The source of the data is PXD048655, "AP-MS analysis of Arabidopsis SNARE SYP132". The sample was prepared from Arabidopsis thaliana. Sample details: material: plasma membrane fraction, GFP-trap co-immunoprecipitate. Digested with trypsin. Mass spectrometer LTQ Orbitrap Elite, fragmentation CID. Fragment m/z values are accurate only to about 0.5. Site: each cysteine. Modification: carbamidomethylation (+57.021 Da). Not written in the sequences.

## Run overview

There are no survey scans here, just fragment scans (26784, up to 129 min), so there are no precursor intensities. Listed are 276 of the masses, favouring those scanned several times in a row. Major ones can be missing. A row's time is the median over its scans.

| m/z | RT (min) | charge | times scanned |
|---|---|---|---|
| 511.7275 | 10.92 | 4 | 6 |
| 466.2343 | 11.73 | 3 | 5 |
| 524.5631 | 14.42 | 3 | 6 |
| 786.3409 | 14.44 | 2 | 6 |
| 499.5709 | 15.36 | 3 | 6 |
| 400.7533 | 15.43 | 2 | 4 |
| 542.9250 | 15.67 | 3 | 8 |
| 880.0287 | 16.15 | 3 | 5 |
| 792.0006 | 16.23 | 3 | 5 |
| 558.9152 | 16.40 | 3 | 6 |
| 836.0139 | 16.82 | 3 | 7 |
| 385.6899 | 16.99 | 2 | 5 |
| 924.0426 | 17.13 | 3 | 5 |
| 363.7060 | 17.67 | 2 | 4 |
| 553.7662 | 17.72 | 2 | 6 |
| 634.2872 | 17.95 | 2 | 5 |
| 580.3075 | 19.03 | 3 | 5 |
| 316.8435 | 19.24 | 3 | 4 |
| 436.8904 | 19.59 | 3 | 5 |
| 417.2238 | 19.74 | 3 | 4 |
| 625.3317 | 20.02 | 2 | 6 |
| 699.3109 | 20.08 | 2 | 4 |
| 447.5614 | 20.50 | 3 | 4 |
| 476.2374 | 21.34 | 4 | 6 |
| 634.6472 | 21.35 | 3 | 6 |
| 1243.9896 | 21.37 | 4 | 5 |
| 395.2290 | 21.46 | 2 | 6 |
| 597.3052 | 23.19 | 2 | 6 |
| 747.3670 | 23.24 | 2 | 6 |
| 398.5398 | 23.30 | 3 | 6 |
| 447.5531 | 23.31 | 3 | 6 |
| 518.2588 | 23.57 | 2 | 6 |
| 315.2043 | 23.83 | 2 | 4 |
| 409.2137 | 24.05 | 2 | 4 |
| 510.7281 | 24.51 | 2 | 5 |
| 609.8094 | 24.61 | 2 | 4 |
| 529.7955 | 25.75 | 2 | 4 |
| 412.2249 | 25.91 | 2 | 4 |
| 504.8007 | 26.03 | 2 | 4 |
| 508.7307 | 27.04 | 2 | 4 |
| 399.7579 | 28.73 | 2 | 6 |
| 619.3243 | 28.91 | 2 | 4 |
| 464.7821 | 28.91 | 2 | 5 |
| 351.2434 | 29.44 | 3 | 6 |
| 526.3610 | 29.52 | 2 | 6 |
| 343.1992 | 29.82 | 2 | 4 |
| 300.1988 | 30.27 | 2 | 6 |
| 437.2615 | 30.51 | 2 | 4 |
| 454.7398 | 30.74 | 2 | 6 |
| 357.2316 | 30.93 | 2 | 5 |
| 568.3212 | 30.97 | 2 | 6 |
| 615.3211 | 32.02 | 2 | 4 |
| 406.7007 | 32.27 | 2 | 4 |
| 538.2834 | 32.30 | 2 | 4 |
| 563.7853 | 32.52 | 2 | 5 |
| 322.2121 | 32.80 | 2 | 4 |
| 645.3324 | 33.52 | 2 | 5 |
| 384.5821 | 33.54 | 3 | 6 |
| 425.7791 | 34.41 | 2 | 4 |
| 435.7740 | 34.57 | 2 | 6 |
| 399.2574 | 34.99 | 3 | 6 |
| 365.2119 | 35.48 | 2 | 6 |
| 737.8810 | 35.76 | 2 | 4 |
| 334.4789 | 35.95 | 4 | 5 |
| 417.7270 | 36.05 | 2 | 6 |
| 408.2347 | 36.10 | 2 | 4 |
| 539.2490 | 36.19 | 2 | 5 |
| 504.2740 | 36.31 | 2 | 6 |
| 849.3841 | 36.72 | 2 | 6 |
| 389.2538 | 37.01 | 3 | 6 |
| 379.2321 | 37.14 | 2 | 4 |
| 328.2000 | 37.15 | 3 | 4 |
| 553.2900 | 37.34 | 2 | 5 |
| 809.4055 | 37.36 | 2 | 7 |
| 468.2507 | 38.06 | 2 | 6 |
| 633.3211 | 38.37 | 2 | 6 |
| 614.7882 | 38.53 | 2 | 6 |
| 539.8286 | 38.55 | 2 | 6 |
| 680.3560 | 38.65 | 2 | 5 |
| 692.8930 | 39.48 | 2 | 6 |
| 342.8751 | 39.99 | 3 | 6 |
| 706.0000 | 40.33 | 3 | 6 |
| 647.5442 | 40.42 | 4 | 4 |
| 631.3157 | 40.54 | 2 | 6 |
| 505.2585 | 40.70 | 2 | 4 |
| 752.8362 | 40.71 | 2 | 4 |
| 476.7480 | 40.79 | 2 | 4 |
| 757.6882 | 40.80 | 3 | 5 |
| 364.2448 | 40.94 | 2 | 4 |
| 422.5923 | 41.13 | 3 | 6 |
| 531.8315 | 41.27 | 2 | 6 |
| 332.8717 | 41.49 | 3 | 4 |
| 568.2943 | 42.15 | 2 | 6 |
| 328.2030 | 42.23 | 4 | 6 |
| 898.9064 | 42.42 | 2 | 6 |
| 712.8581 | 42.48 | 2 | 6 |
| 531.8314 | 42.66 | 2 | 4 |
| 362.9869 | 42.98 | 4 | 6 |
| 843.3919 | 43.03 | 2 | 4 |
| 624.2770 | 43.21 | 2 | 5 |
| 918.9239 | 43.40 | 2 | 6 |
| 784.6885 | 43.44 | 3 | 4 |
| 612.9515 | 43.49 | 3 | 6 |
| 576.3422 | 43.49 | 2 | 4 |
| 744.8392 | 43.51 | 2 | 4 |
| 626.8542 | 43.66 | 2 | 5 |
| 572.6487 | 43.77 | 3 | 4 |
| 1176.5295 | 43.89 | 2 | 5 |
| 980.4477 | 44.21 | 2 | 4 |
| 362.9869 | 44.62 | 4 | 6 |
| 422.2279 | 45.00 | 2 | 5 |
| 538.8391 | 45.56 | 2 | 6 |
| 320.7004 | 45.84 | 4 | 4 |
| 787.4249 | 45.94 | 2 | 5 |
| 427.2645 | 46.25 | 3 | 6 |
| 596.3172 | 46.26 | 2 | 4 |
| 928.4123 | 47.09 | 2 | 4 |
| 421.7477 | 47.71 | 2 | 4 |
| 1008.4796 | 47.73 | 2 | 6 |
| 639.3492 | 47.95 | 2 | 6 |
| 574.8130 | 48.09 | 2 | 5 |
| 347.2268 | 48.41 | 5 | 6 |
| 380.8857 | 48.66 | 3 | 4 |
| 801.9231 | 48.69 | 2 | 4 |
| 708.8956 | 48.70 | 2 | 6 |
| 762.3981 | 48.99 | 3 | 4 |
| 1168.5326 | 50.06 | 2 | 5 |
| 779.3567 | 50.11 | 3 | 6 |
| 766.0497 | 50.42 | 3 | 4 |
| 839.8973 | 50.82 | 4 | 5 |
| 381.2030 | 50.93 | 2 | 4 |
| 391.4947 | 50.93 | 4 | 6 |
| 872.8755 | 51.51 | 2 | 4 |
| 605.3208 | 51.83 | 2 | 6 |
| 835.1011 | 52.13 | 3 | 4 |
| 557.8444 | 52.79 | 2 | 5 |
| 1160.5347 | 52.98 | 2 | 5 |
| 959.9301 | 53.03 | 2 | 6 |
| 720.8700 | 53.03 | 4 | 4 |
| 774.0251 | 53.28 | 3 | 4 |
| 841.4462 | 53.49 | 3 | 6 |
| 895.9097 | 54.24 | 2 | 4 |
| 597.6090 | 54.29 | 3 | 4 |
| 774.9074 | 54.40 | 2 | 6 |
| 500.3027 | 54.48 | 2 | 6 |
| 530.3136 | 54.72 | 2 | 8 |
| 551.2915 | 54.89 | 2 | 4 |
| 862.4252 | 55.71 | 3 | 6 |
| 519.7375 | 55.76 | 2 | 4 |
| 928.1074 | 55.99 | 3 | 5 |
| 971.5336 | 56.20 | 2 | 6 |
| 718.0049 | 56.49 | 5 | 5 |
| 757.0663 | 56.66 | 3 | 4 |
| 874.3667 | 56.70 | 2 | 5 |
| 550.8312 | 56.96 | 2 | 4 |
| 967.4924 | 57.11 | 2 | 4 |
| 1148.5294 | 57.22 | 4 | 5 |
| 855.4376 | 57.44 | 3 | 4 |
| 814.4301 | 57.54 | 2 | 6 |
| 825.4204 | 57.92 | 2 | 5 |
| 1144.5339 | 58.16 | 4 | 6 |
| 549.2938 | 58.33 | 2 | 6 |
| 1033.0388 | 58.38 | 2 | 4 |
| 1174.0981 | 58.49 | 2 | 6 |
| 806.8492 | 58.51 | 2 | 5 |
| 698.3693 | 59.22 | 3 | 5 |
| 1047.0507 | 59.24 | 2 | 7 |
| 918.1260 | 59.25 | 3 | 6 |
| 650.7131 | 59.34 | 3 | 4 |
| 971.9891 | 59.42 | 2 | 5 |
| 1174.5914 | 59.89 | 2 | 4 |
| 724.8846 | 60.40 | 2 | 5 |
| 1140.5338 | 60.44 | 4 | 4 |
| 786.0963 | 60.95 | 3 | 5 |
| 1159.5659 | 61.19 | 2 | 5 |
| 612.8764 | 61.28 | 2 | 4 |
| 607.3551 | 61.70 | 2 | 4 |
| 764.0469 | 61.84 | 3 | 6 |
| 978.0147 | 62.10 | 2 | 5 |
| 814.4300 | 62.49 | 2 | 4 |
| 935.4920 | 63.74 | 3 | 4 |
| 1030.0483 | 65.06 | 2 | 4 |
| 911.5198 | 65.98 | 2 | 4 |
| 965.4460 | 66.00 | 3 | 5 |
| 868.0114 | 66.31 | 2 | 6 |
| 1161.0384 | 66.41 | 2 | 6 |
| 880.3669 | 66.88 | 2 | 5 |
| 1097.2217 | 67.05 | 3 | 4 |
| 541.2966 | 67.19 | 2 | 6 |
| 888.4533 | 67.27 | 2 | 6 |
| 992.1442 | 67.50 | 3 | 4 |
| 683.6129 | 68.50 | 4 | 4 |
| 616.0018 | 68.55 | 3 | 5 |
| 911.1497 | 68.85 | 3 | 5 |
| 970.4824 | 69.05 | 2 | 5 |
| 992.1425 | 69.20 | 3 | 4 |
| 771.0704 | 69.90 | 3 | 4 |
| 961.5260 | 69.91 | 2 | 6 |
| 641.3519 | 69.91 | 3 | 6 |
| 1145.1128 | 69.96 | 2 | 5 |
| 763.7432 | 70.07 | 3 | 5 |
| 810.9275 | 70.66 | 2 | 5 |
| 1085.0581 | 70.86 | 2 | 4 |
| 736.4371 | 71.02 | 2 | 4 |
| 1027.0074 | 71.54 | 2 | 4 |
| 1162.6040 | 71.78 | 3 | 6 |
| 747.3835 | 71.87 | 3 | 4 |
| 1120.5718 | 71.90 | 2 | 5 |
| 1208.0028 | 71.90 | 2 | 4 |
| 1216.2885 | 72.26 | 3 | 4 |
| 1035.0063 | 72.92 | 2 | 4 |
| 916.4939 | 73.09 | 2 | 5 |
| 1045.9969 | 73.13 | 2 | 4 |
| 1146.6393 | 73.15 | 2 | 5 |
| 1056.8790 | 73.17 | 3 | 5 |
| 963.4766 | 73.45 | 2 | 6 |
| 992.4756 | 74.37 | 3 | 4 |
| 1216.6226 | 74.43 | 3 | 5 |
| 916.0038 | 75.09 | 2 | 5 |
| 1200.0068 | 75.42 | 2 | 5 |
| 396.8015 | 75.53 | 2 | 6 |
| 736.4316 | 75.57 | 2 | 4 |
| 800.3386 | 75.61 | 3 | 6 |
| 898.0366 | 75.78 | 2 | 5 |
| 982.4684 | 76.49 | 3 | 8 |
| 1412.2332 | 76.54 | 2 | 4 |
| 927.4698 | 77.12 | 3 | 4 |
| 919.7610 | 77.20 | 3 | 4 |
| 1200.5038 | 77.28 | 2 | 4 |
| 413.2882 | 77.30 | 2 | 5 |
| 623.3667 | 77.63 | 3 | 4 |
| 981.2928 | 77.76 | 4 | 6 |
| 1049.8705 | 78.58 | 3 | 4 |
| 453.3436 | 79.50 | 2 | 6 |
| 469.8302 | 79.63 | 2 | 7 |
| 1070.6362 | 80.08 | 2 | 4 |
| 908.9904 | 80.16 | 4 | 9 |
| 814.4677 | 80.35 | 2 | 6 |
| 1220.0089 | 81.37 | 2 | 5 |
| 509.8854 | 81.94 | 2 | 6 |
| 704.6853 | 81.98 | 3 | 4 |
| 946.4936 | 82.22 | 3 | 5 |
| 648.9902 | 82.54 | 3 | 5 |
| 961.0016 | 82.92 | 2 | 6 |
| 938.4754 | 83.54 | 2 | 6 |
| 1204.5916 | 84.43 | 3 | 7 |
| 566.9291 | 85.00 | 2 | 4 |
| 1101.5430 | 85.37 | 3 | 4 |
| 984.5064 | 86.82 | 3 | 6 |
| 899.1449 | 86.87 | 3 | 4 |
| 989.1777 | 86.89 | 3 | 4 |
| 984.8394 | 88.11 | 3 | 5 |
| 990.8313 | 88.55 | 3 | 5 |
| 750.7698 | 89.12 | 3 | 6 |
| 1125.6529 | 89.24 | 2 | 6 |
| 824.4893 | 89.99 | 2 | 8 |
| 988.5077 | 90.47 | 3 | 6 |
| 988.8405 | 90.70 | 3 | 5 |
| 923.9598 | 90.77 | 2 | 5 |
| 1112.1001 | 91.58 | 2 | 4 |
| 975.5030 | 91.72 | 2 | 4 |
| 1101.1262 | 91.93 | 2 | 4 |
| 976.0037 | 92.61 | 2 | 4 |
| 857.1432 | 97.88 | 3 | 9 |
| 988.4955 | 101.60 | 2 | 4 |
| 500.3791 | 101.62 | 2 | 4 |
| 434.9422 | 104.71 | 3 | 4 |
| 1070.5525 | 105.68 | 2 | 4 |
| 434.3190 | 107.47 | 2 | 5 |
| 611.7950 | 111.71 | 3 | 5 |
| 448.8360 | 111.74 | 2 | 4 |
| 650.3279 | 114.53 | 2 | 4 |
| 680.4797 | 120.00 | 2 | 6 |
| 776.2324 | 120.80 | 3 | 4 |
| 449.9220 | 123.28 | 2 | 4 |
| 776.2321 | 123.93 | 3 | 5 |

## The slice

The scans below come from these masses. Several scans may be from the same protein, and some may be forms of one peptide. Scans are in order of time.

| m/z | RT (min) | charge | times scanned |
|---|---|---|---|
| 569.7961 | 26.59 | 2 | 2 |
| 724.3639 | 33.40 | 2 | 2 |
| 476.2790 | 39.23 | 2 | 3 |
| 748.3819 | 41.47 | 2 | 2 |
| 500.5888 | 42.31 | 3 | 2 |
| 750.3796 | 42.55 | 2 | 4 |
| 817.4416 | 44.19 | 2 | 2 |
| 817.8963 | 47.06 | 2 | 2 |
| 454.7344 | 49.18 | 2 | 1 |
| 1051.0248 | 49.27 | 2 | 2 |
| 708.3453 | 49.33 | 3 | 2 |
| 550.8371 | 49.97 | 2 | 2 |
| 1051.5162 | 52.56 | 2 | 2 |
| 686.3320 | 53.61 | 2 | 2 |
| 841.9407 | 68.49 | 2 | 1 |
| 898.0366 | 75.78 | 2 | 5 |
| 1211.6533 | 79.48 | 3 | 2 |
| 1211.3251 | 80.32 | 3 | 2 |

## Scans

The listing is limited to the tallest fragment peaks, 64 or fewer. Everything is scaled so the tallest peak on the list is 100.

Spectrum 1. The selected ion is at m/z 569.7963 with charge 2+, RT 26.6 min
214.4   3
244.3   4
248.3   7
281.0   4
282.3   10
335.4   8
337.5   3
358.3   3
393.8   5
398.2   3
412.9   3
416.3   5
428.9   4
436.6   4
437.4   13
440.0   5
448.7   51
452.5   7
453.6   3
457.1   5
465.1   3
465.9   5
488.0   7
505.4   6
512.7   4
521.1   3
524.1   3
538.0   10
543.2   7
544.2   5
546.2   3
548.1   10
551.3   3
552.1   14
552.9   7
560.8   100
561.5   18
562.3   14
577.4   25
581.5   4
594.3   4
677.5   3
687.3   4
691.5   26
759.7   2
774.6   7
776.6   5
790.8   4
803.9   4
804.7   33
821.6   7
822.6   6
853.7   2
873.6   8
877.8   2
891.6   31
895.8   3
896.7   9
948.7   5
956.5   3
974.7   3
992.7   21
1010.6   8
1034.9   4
Assignment: (-17.03)-QPRPDNLSTK
P(correct): 99%
Other candidates: none
Source protein: Pentatricopeptide repeat-containing protein At4g35850, mitochondrial (At4g35850, Q8VYR5)
Ions assigned: 248.3 -> y2, 335.4 -> y3, 448.7 -> y4, 560.8 -> p-H2O++, 577.4 -> b5, 677.5 -> y6, 691.5 -> b6, 774.6 -> y7, 804.7 -> b7, 873.6 -> b8-H2O, 891.6 -> b8, 974.7 -> b9-H2O, 992.7 -> b9, 1010.6 -> y9-NH3

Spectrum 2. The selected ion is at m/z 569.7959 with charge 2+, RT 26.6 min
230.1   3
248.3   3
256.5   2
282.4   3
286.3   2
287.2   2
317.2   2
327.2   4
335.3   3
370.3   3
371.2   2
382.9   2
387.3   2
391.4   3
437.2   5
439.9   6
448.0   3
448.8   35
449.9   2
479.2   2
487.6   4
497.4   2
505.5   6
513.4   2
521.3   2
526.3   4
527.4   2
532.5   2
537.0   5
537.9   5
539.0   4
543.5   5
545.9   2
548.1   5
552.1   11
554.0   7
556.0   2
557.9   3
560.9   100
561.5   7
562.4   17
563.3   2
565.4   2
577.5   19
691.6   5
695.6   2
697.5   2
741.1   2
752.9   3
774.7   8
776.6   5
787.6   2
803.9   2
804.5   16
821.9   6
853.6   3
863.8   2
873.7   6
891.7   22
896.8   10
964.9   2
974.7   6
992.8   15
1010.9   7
Same precursor as scan 1 and at about the same time. Recurring here: that scan's b5, b6, b7, b8, b9, y2, y3 and y7.
Assignment: (-17.03)-QPRPDNLSTK
P(correct): 98%
Other candidates: none
Source protein: Pentatricopeptide repeat-containing protein At4g35850, mitochondrial (At4g35850, Q8VYR5)
Ions assigned: 248.3 -> y2, 335.3 -> y3, 560.9 -> p-H2O++, 562.4 -> y5, 563.3 -> y5 isotope, 577.5 -> b5, 691.6 -> b6, 774.7 -> y7, 776.6 -> a7, 804.5 -> b7, 873.7 -> b8-H2O, 891.7 -> b8, 974.7 -> b9-H2O, 992.8 -> b9

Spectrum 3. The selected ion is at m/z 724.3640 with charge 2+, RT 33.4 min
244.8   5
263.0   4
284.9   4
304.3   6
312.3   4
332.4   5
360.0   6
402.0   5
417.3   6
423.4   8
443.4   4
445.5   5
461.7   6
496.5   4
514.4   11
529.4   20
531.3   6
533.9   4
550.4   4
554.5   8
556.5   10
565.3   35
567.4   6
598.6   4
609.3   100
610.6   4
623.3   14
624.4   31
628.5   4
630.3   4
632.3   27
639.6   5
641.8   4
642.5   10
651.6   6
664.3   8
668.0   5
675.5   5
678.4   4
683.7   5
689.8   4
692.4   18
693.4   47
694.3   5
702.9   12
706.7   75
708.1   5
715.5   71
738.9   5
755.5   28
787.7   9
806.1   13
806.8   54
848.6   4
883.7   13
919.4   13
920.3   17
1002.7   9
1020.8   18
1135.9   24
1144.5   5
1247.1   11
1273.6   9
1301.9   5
Assignment: IAQDTLIQM(+15.99)NER
P(correct): 99%
Other candidates: none
Source protein: Pentatricopeptide repeat-containing protein At4g35850, mitochondrial (At4g35850, Q8VYR5)
Ions assigned: 304.3 -> y2, 529.4 -> b5, 565.3 -> y4, 624.4 -> b6-H2O, 632.3 -> y10++, 642.5 -> b6, 668.0 -> y11++, 675.5 -> y5-H2O, 693.4 -> y5, 694.3 -> y5 isotope, 715.5 -> p-H2O++, 755.5 -> b7, 806.8 -> y6, 883.7 -> b8, 919.4 -> y7, 1002.7 -> y8-H2O or a9, 1020.8 -> y8, 1135.9 -> y9, 1273.6 -> b11

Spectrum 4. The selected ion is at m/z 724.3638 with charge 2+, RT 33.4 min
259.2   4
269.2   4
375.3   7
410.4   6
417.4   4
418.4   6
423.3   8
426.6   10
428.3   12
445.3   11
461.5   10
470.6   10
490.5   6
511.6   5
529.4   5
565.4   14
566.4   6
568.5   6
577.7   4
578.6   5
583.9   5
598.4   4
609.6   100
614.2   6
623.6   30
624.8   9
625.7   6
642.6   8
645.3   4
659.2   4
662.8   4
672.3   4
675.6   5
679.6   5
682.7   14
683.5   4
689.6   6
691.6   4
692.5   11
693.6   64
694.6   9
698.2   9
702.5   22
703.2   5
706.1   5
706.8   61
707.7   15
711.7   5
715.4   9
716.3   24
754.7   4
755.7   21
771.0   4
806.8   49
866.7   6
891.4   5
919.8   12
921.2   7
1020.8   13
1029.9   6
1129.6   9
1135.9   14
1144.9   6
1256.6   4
Same precursor as scan 3 and at about the same time. The peaks in common include scan 3's b6, b7, y4, y5, y6, y7, y8 and y9.
Assignment: IAQDTLIQM(+15.99)NER
P(correct): 99%
Other candidates: none
Source protein: Pentatricopeptide repeat-containing protein At4g35850, mitochondrial (At4g35850, Q8VYR5)
Ions assigned: 410.4 -> b4-H2O, 418.4 -> y3, 428.3 -> b4, 511.6 -> b5-H2O, 529.4 -> b5, 565.4 -> y4, 566.4 -> y4 isotope, 568.5 -> y9++, 623.6 -> y10-H2O++, 642.6 -> b6, 675.6 -> y5-H2O, 693.6 -> y5, 694.6 -> y5 isotope, 715.4 -> p-H2O++, 755.7 -> b7, 806.8 -> y6, 866.7 -> b8-NH3, 919.8 -> y7, 1020.8 -> y8, 1135.9 -> y9, 1144.9 -> b10

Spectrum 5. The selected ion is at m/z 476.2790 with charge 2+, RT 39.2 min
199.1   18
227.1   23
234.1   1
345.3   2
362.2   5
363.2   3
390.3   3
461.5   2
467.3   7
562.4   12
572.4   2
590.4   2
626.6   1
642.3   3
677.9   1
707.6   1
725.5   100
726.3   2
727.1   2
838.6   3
Assignment: LLYSLGASK
P(correct): 99%
Other candidates: none
Source protein: GDSL esterase/lipase ESM1 (ESM1, Q9LJG3)
Ions assigned: 199.1 -> a2, 227.1 -> b2, 390.3 -> b3, 467.3 -> p-H2O++, 562.4 -> y6, 572.4 -> b5-H2O, 590.4 -> b5, 725.5 -> y7, 726.3 -> y7 isotope, 838.6 -> y8

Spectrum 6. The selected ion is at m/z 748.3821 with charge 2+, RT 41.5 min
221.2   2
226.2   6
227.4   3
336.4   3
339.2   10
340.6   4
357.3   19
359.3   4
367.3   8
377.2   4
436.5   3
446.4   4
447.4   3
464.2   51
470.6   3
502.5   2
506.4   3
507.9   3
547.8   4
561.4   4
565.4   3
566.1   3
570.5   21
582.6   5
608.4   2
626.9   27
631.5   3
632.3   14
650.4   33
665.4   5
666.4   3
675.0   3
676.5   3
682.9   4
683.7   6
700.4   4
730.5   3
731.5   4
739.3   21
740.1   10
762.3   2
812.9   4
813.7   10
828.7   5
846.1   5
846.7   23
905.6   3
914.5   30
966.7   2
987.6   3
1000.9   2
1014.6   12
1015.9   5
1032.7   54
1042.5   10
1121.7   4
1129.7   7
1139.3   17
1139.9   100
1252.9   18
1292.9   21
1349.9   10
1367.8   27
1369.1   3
Assignment: KDLPQTYWPYGK
P(correct): 99%
Other candidates: none
Source protein: GDSL esterase/lipase ESM1 (ESM1, Q9LJG3)
Ions assigned: 226.2 -> b2-H2O, 339.2 -> b3-H2O, 357.3 -> b3, 367.3 -> y3, 436.5 -> b4-H2O, 446.4 -> y4-H2O, 464.2 -> y4, 565.4 -> b5-NH3, 570.5 -> y9++, 582.6 -> b5, 626.9 -> y10++, 632.3 -> y5-H2O, 650.4 -> y5, 665.4 -> b6-H2O, 739.3 -> p-H2O++, 813.7 -> y6, 828.7 -> b7-H2O, 846.7 -> b7, 914.5 -> y7, 1014.6 -> b8-H2O, 1032.7 -> b8, 1042.5 -> y8, 1121.7 -> y9-H2O, 1129.7 -> b9, 1139.9 -> y9, 1252.9 -> y10, 1292.9 -> b10, 1349.9 -> b11, 1367.8 -> y11

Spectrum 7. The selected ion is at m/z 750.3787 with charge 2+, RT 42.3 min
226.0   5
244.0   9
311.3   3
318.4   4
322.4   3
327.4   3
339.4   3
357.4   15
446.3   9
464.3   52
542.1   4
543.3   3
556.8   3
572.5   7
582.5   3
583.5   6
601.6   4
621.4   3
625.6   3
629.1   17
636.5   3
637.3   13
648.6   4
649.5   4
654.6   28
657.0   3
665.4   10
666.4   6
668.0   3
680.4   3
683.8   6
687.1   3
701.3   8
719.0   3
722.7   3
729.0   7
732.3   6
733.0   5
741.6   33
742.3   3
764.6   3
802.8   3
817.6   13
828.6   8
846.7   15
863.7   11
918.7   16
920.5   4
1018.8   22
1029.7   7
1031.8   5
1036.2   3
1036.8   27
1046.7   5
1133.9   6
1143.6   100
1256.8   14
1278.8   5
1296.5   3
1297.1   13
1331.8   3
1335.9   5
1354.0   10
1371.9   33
Relative to scan 6, this peptide measures about 3.99 Da heavier. Shared peaks include scan 6's b3, b5, b7 and y4. Shifted by that mass: that scan's b8 to 1036.8, b9 to 1133.9, b10 to 1297.1, b11 to 1354.0, y5 to 654.6.
Assignment: KDLPQTYW(+3.99)PYGK
P(correct): 90%
Other candidates: none
Source protein: GDSL esterase/lipase ESM1 (ESM1, Q9LJG3)
Ions assigned: 339.4 -> b3-H2O, 357.4 -> b3, 446.3 -> y4-H2O, 464.3 -> y4, 572.5 -> y9++, 582.5 -> b5, 629.1 -> y10++, 636.5 -> y5-H2O, 654.6 -> y5, 665.4 -> b6-H2O, 741.6 -> p-H2O++, 817.6 -> y6, 828.6 -> b7-H2O, 846.7 -> b7, 918.7 -> y7, 1018.8 -> b8-H2O, 1029.7 -> y8-NH3, 1036.8 -> b8, 1046.7 -> y8, 1133.9 -> b9, 1143.6 -> y9, 1256.8 -> y10, 1278.8 -> b10-H2O, 1297.1 -> b10, 1335.9 -> b11-H2O, 1354.0 -> b11, 1371.9 -> y11

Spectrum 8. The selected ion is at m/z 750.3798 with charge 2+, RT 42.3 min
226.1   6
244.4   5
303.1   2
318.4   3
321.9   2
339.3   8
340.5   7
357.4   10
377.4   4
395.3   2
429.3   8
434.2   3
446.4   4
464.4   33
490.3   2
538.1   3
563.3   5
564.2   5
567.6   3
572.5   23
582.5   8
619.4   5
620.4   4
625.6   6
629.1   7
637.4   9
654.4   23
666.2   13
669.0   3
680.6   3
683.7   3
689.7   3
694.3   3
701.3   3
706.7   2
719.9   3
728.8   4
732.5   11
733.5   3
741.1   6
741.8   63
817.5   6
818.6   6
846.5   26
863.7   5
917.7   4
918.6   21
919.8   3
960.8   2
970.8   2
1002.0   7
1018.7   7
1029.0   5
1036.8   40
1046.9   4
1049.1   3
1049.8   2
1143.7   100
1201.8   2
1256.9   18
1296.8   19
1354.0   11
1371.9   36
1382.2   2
The same precursor as scan 7 and at about the same time. The peaks in common include scan 7's y5, y6, y7, y9, y9++, y10, y10++ and y11.
Assignment: KDLPQTYW(+3.99)PYGK
P(correct): 90%
Other candidates: none
Source protein: GDSL esterase/lipase ESM1 (ESM1, Q9LJG3)
Ions assigned: 244.4 -> b2, 339.3 -> b3-H2O, 357.4 -> b3, 446.4 -> y4-H2O, 464.4 -> y4, 572.5 -> y9++, 582.5 -> b5, 629.1 -> y10++, 637.4 -> y5-NH3, 654.4 -> y5, 683.7 -> b6, 741.8 -> p-H2O++, 817.5 -> y6, 846.5 -> b7, 918.6 -> y7, 919.8 -> y7 isotope, 1018.7 -> b8-H2O, 1036.8 -> b8, 1143.7 -> y9, 1256.9 -> y10, 1296.8 -> b10, 1354.0 -> b11, 1371.9 -> y11

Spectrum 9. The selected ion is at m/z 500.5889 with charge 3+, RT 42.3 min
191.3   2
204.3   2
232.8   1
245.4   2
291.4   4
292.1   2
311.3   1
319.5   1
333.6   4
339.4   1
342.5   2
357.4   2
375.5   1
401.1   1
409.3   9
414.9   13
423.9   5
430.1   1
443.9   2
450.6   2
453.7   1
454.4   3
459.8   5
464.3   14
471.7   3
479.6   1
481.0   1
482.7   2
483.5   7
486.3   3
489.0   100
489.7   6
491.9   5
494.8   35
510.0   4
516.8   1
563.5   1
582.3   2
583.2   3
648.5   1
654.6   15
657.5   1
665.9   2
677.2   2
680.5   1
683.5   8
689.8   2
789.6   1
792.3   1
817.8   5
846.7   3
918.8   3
The same neutral mass as scan 8, in a different charge state and at about the same time. The peaks in common include that scan's b5, b6, b7, y4, y5 and y7.
Assignment: KDLPQTYW(+3.99)PYGK
P(correct): 90%
Other candidates: none
Source protein: GDSL esterase/lipase ESM1 (ESM1, Q9LJG3)
Ions assigned: 342.5 -> b6++, 409.3 -> y6++, 414.9 -> b7-H2O++, 423.9 -> b7++, 454.4 -> b4, 459.8 -> y7++, 464.3 -> y4, 494.8 -> p-H2O+++, 510.0 -> b8-H2O++, 582.3 -> b5, 654.6 -> y5, 683.5 -> b6, 846.7 -> b7, 918.8 -> y7

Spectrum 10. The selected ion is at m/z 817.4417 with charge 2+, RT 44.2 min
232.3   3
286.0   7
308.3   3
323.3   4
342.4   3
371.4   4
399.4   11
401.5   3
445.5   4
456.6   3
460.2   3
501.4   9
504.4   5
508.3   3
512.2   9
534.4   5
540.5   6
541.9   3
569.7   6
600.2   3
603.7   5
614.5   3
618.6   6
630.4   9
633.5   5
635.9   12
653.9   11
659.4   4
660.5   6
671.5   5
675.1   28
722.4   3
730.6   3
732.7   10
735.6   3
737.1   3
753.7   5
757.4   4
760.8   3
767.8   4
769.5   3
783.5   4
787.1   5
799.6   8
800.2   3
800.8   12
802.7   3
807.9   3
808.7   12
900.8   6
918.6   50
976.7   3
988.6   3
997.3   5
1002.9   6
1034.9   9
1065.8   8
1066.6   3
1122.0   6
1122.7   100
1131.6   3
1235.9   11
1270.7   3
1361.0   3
Assignment: AVDIIGFGTGAEVEKK
P(correct): 99%
Other candidates: none
Source protein: Leucine aminopeptidase 1 (LAP1, P30184)
Ions assigned: 371.4 -> a4, 399.4 -> b4, 512.2 -> b5, 614.5 -> y5-H2O, 618.6 -> y12++, 675.1 -> y13++, 732.7 -> y14++, 808.7 -> p-H2O++, 918.6 -> y9, 1065.8 -> y10, 1122.7 -> y11, 1131.6 -> b12, 1235.9 -> y12

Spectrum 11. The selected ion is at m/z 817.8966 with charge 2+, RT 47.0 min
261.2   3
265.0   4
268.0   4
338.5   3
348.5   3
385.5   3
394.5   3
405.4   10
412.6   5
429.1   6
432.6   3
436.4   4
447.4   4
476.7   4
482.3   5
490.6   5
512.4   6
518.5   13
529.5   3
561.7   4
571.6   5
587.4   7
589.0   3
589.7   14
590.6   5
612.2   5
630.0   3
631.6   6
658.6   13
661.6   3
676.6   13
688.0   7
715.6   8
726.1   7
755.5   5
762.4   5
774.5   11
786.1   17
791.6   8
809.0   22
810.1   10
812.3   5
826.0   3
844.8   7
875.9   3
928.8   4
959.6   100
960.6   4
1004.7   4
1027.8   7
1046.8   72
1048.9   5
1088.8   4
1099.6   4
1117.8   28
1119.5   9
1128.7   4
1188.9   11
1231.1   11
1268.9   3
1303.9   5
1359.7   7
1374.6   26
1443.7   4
Assignment: LM(+15.99)ADAASPACILETR
P(correct): 99%
Other candidates: none
Source protein: Nicotinate-nucleotide pyrophosphorylase [carboxylating], chloroplastic (QPT, Q9ZU32)
Ions assigned: 261.2 -> b2, 405.4 -> y3, 447.4 -> b4, 490.6 -> a5, 518.5 -> b5 or y4, 571.6 -> b6-H2O, 589.7 -> b6, 590.6 -> b6 isotope, 631.6 -> y5, 658.6 -> b7-H2O, 676.6 -> b7, 688.0 -> y13++, 755.5 -> b8-H2O, 774.5 -> y6-NH3, 791.6 -> y6, 809.0 -> p-H2O++, 959.6 -> y8, 960.6 -> y8 isotope, 1004.7 -> b10, 1046.8 -> y9, 1117.8 -> y10 or b11, 1188.9 -> y11, 1231.1 -> b12, 1303.9 -> y12, 1359.7 -> b13, 1374.6 -> y13

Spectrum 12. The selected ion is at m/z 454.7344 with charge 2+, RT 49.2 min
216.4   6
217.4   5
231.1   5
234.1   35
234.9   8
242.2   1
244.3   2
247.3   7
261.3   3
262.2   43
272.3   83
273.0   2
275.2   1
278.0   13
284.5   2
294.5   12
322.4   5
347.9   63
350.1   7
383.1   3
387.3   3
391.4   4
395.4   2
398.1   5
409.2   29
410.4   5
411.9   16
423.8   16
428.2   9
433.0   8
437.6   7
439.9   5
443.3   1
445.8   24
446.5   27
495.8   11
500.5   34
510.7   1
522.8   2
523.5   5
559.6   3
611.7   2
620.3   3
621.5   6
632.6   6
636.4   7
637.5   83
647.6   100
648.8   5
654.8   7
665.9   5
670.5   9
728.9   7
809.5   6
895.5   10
Assignment: NFFLDPR
P(correct): 95%
Other candidates: none
Source protein: Pentatricopeptide repeat-containing protein At4g35850, mitochondrial (At4g35850, Q8VYR5)
Ions assigned: 234.1 -> a2, 244.3 -> b2-H2O, 262.2 -> b2, 272.3 -> y2, 387.3 -> y3, 391.4 -> b3-H2O, 409.2 -> b3, 445.8 -> p-H2O++, 500.5 -> y4, 620.3 -> b5-NH3, 637.5 -> b5, 647.6 -> y5

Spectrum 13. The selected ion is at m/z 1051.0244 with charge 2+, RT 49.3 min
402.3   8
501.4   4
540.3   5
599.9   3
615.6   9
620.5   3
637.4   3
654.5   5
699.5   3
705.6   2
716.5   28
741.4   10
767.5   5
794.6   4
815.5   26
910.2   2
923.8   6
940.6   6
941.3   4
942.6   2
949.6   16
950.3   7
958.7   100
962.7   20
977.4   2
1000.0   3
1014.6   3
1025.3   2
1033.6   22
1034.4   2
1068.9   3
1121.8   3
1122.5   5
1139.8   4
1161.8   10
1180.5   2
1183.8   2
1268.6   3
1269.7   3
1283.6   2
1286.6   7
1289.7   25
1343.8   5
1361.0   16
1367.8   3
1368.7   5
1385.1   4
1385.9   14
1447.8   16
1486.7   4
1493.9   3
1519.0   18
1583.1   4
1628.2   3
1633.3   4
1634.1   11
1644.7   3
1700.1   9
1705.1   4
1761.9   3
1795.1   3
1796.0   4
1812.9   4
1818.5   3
Assignment: ANPNADASAQQAFVTNVINR
P(correct): 99%
Other candidates: none
Source protein: GDSL esterase/lipase ESM1 (ESM1, Q9LJG3)
Ions assigned: 402.3 -> y3, 501.4 -> y4, 615.6 -> y5, 637.4 -> b7-NH3, 654.5 -> b7, 699.5 -> y6-NH3, 716.5 -> y6, 741.4 -> b8, 794.6 -> b9-H2O, 815.5 -> y7, 910.2 -> y17++, 940.6 -> b10, 949.6 -> y18-H2O++, 958.7 -> y18++, 962.7 -> y8, 1033.6 -> y9, 1121.8 -> b12-H2O, 1122.5 -> b12-NH3, 1139.8 -> b12, 1161.8 -> y10, 1268.6 -> b13-H2O, 1286.6 -> b13, 1289.7 -> y11, 1343.8 -> y12-NH3, 1361.0 -> y12, 1367.8 -> b14-H2O, 1368.7 -> b14-NH3, 1385.9 -> b14, 1447.8 -> y13, 1486.7 -> b15, 1519.0 -> y14, 1634.1 -> y15, 1700.1 -> b17, 1705.1 -> y16, 1795.1 -> b18-H2O, 1812.9 -> b18

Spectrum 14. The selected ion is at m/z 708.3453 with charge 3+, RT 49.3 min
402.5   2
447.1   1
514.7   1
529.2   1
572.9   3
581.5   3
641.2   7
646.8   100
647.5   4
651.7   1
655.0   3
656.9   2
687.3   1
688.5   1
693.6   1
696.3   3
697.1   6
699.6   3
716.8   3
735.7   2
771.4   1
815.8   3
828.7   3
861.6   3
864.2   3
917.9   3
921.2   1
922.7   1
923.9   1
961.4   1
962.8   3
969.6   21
Assignment: no reliable match

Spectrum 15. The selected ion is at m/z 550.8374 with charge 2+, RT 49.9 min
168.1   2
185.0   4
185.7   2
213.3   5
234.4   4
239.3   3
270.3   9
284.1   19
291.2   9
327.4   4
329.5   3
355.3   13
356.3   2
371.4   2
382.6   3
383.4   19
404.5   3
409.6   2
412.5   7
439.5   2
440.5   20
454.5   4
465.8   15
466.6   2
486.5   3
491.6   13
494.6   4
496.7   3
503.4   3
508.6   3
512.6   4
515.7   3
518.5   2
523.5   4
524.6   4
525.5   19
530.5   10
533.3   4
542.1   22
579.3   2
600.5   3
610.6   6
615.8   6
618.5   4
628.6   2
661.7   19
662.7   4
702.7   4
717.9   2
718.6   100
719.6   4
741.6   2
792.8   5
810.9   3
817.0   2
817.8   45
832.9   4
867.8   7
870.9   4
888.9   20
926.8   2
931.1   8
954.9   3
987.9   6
Assignment: IGIVGLGSIGSK
P(correct): 99%
Other candidates: none
Source protein: Glycerate dehydrogenase (At2g45630, A0A654FCS2)
Ions assigned: 234.4 -> y2, 284.1 -> b3, 291.2 -> y3, 383.4 -> b4, 404.5 -> y4, 412.5 -> a5, 440.5 -> b5, 465.8 -> y10++, 491.6 -> y5, 525.5 -> a6, 530.5 -> y6-H2O, 542.1 -> p-H2O++, 610.6 -> b7, 661.7 -> y7, 662.7 -> y7 isotope, 718.6 -> y8, 719.6 -> y8 isotope, 792.8 -> b9-H2O, 810.9 -> b9, 817.8 -> y9, 867.8 -> b10, 954.9 -> b11

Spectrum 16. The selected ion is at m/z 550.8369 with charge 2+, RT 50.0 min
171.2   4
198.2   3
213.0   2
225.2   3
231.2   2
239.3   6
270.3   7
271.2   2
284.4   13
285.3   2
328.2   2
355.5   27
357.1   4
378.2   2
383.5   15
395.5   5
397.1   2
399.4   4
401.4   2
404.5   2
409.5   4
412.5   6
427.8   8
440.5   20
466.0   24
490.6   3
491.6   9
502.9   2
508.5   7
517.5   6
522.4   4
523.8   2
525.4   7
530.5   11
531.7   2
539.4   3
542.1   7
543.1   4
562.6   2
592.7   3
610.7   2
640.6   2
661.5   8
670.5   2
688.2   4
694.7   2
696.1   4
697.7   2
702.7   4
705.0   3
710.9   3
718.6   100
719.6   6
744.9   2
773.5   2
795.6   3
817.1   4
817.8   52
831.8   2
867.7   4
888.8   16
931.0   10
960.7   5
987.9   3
Same precursor as scan 15 and at about the same time. The peaks in common include that scan's b7, b10, y4, y5, y7, y8, y9 and y10++.
Assignment: IGIVGLGSIGSK
P(correct): 99%
Other candidates: none
Source protein: Glycerate dehydrogenase (At2g45630, A0A654FCS2)
Ions assigned: 284.4 -> b3, 355.5 -> a4, 383.5 -> b4, 404.5 -> y4, 412.5 -> a5, 440.5 -> b5, 466.0 -> y10++, 491.6 -> y5, 530.5 -> y6-H2O, 531.7 -> y6-H2O isotope, 592.7 -> b7-H2O, 610.7 -> b7, 661.5 -> y7, 697.7 -> b8, 718.6 -> y8, 719.6 -> y8 isotope, 817.8 -> y9, 867.7 -> b10, 931.0 -> y10, 987.9 -> y11

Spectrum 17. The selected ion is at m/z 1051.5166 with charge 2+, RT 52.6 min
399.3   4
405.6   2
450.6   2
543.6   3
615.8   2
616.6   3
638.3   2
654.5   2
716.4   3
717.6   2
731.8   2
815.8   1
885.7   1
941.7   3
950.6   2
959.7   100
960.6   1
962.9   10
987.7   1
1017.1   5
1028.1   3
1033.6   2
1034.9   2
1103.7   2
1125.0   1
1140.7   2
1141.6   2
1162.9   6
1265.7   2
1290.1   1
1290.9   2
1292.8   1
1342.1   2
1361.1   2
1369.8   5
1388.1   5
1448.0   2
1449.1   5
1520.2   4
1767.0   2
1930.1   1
Assignment: ANPNADASAQQ(+0.98)AFVTNVINR
P(correct): 35%
Other candidates: ANPNADASAQ(+0.98)QAFVTNVINR - 20%; ANPN(+0.98)ADASAQQAFVTNVINR - 15%; AN(+0.98)PNADASAQQAFVTNVINR - 15%
Source protein: GDSL esterase/lipase ESM1 (ESM1, Q9LJG3)
Ions assigned under the best match: 450.6 -> b5-H2O, 615.8 -> y5, 815.8 -> y7, 962.9 -> y8, 1162.9 -> y10, 1290.9 -> y11, 1369.8 -> b14-NH3, 1449.1 -> y13, 1520.2 -> y14

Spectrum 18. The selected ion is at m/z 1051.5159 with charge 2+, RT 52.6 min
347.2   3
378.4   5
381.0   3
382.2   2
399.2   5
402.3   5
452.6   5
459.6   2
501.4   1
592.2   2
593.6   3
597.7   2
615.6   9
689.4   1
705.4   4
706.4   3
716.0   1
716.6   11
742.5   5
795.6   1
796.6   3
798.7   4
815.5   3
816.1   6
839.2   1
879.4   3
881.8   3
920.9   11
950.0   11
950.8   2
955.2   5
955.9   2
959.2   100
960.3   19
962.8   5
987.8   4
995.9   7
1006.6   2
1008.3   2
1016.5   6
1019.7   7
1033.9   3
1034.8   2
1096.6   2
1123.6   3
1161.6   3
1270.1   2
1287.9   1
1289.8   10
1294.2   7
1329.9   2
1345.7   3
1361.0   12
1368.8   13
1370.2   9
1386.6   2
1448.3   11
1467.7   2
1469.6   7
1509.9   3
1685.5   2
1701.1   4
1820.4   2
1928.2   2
Compared with scan 13, the neutral mass is about 0.98 Da heavier. The peaks in common include that scan's y5, y6, y8, y9, y11, y12 and y18++.
Assignment: ANPN(+0.98)ADASAQQAFVTNVINR
P(correct): 85%
Other candidates: none
Source protein: GDSL esterase/lipase ESM1 (ESM1, Q9LJG3)
Ions assigned: 615.6 -> y5, 716.6 -> y6, 742.5 -> b8, 795.6 -> b9-H2O, 796.6 -> b9-NH3, 798.7 -> y7-NH3, 959.2 -> y18++, 962.8 -> y8, 1033.9 -> y9, 1034.8 -> y9 isotope, 1123.6 -> b12-NH3, 1289.8 -> y11, 1361.0 -> y12, 1368.8 -> b14-H2O, 1701.1 -> b17

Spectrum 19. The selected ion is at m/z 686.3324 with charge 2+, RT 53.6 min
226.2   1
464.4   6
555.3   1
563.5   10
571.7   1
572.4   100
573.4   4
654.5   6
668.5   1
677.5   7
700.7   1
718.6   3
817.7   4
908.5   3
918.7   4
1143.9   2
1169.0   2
Against scan 7, the neutral mass is about 128.09 Da lighter. Recurring here: scan 7's y4, y5, y6, y7, y9 and y9++. Shifted by that mass: that scan's b7 to 718.6 (b6 here), b8 to 908.5 (b7 here).
Assignment: DLPQTYW(+3.99)PYGK
P(correct): 90%
Other candidates: none
Source protein: GDSL esterase/lipase ESM1 (ESM1, Q9LJG3)
Ions assigned: 464.4 -> y4, 563.5 -> y9-H2O++, 572.4 -> y9++, 654.5 -> y5, 677.5 -> p-H2O++, 700.7 -> b6-H2O, 718.6 -> b6, 817.7 -> y6, 908.5 -> b7, 918.7 -> y7, 1143.9 -> y9

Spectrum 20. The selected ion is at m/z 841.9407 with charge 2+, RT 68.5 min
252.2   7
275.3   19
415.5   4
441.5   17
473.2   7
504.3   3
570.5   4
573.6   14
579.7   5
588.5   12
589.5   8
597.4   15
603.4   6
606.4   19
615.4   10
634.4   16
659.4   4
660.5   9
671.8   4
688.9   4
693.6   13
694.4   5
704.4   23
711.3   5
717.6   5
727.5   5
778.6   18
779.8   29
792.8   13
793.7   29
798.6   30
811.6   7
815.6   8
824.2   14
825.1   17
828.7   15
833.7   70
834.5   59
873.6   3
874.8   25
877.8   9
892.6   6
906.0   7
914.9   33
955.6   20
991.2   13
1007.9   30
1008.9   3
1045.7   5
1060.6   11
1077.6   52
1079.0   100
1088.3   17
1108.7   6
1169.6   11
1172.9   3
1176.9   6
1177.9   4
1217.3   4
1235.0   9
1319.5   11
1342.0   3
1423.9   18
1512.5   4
Assignment: SGTGFGVATLVEW(+3.99)VQK
P(correct): 75%
Other candidates: none
Source protein: Leucine aminopeptidase 1 (LAP1, P30184), if the peptide is right
Ions assigned: 275.3 -> y2, 588.5 -> b7-H2O, 606.4 -> b7, 659.4 -> b8-H2O, 693.6 -> y5, 694.4 -> y5 isotope, 778.6 -> b9, 798.6 -> y15++, 873.6 -> b10-H2O, 1060.6 -> y9-NH3, 1077.6 -> y9, 1176.9 -> y10, 1177.9 -> y10 isotope

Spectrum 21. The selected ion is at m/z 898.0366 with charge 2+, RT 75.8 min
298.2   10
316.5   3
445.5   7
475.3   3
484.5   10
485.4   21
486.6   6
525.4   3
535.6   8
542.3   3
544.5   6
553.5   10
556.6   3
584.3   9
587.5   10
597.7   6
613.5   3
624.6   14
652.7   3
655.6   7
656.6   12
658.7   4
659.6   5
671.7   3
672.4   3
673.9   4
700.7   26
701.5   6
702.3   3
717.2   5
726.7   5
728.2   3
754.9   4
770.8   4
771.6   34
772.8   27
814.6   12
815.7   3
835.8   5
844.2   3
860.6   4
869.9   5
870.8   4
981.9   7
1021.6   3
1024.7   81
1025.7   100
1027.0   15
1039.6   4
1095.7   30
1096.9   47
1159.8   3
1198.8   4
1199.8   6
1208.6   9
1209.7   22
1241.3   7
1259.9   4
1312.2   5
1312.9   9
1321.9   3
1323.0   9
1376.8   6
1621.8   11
Assignment: FVVQLLAPLGCLPIVR
P(correct): 90%
Other candidates: none
Source protein: GDSL esterase/lipase ESM1 (ESM1, Q9LJG3)
Ions assigned: 484.5 -> y4, 587.5 -> b5, 597.7 -> y5, 700.7 -> b6, 701.5 -> b6 isotope, 771.6 -> b7, 814.6 -> y7, 815.7 -> y7 isotope, 1024.7 -> y9, 1095.7 -> y10, 1198.8 -> b11, 1208.6 -> y11, 1321.9 -> y12

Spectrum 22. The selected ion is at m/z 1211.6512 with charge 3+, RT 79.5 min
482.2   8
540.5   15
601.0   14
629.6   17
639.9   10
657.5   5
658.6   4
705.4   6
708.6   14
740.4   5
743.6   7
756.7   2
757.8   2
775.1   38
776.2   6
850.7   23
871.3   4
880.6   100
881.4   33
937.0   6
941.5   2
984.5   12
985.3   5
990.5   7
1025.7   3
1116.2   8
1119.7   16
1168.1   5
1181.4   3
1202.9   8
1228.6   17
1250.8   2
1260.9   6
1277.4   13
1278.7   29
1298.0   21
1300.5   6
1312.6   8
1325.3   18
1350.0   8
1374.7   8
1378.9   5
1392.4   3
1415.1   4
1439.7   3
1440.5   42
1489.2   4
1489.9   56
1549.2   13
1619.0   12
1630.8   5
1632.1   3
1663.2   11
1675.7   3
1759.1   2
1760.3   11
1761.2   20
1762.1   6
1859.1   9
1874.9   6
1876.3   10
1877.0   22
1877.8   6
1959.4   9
Assignment: unassigned

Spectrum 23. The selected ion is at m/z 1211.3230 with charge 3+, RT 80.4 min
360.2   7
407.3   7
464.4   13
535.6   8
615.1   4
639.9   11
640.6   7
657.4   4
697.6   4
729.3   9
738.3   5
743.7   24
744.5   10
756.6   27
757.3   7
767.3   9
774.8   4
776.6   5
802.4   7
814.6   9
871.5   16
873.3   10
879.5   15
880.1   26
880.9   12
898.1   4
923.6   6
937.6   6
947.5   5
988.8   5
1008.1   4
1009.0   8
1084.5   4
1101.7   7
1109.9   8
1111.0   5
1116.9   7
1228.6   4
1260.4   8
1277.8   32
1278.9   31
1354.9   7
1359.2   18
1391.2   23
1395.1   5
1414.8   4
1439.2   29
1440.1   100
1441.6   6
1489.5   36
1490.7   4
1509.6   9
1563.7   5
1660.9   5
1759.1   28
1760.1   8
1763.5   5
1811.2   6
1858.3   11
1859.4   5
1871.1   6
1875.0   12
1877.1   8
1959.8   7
Assignment: FSDGHIVPDFIADFISIPNGVLPPVLKPGVDISR
P(correct): 90%
Other candidates: none
Source protein: GDSL esterase/lipase ESM1 (ESM1, Q9LJG3)
Ions assigned: 407.3 -> b4, 615.1 -> b11++, 639.9 -> y12++, 657.4 -> b6, 738.3 -> b7-H2O, 743.7 -> y7, 744.5 -> y7 isotope, 756.6 -> b7, 802.4 -> y23+++, 871.5 -> y8, 879.5 -> y17++, 1109.9 -> y21++, 1228.6 -> b11, 1277.8 -> y12, 1278.9 -> y12 isotope, 1391.2 -> y13, 1414.8 -> b13, 1439.2 -> y27++, 1660.9 -> y16, 1871.1 -> y18, 1875.0 -> b17

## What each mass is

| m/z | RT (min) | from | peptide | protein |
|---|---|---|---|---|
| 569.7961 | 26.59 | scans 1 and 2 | (-17.03)-QPRPDNLSTK | At4g35850 |
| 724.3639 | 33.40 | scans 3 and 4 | IAQDTLIQM(+15.99)NER | At4g35850 |
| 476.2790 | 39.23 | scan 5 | LLYSLGASK | ESM1 |
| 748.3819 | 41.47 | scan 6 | KDLPQTYWPYGK | ESM1 |
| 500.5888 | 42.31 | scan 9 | KDLPQTYW(+3.99)PYGK | ESM1 |
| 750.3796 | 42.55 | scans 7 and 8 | KDLPQTYW(+3.99)PYGK | ESM1 |
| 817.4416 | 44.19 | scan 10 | AVDIIGFGTGAEVEKK | LAP1 |
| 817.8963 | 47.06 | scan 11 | LM(+15.99)ADAASPACILETR | QPT |
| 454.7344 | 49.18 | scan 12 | NFFLDPR | At4g35850 |
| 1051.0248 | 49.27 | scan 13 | ANPNADASAQQAFVTNVINR | ESM1 |
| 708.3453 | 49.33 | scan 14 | unknown | - |
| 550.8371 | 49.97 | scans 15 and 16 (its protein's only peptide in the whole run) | IGIVGLGSIGSK | Glycerate dehydrogenase (A0A654FCS2) (rests on one peptide) |
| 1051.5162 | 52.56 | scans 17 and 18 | ANPN(+0.98)ADASAQQAFVTNVINR | ESM1 |
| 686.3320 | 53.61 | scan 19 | DLPQTYW(+3.99)PYGK | ESM1 |
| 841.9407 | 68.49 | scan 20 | SGTGFGVATLVEW(+3.99)VQK (uncertain) | LAP1, if the peptide is right |
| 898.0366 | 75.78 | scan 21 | FVVQLLAPLGCLPIVR | ESM1 |
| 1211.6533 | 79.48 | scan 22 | unknown | - |
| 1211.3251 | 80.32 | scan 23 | FSDGHIVPDFIADFISIPNGVLPPVLKPGVDISR | ESM1 |

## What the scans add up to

- Scans 1, 2, 3, 4 and 12: 3 peptides of Pentatricopeptide repeat-containing protein At4g35850, mitochondrial (At4g35850, Q8VYR5). These scans cover residues 195-204 and 347-365 of its 444 residues.
- Scans 5, 6, 7, 8, 9, 13, 17, 18, 19, 21 and 23: 6 peptides of GDSL esterase/lipase ESM1 (ESM1, Q9LJG3). These scans cover residues 57-68, 77-110, 170-189 and 196-220 of its 392 residues.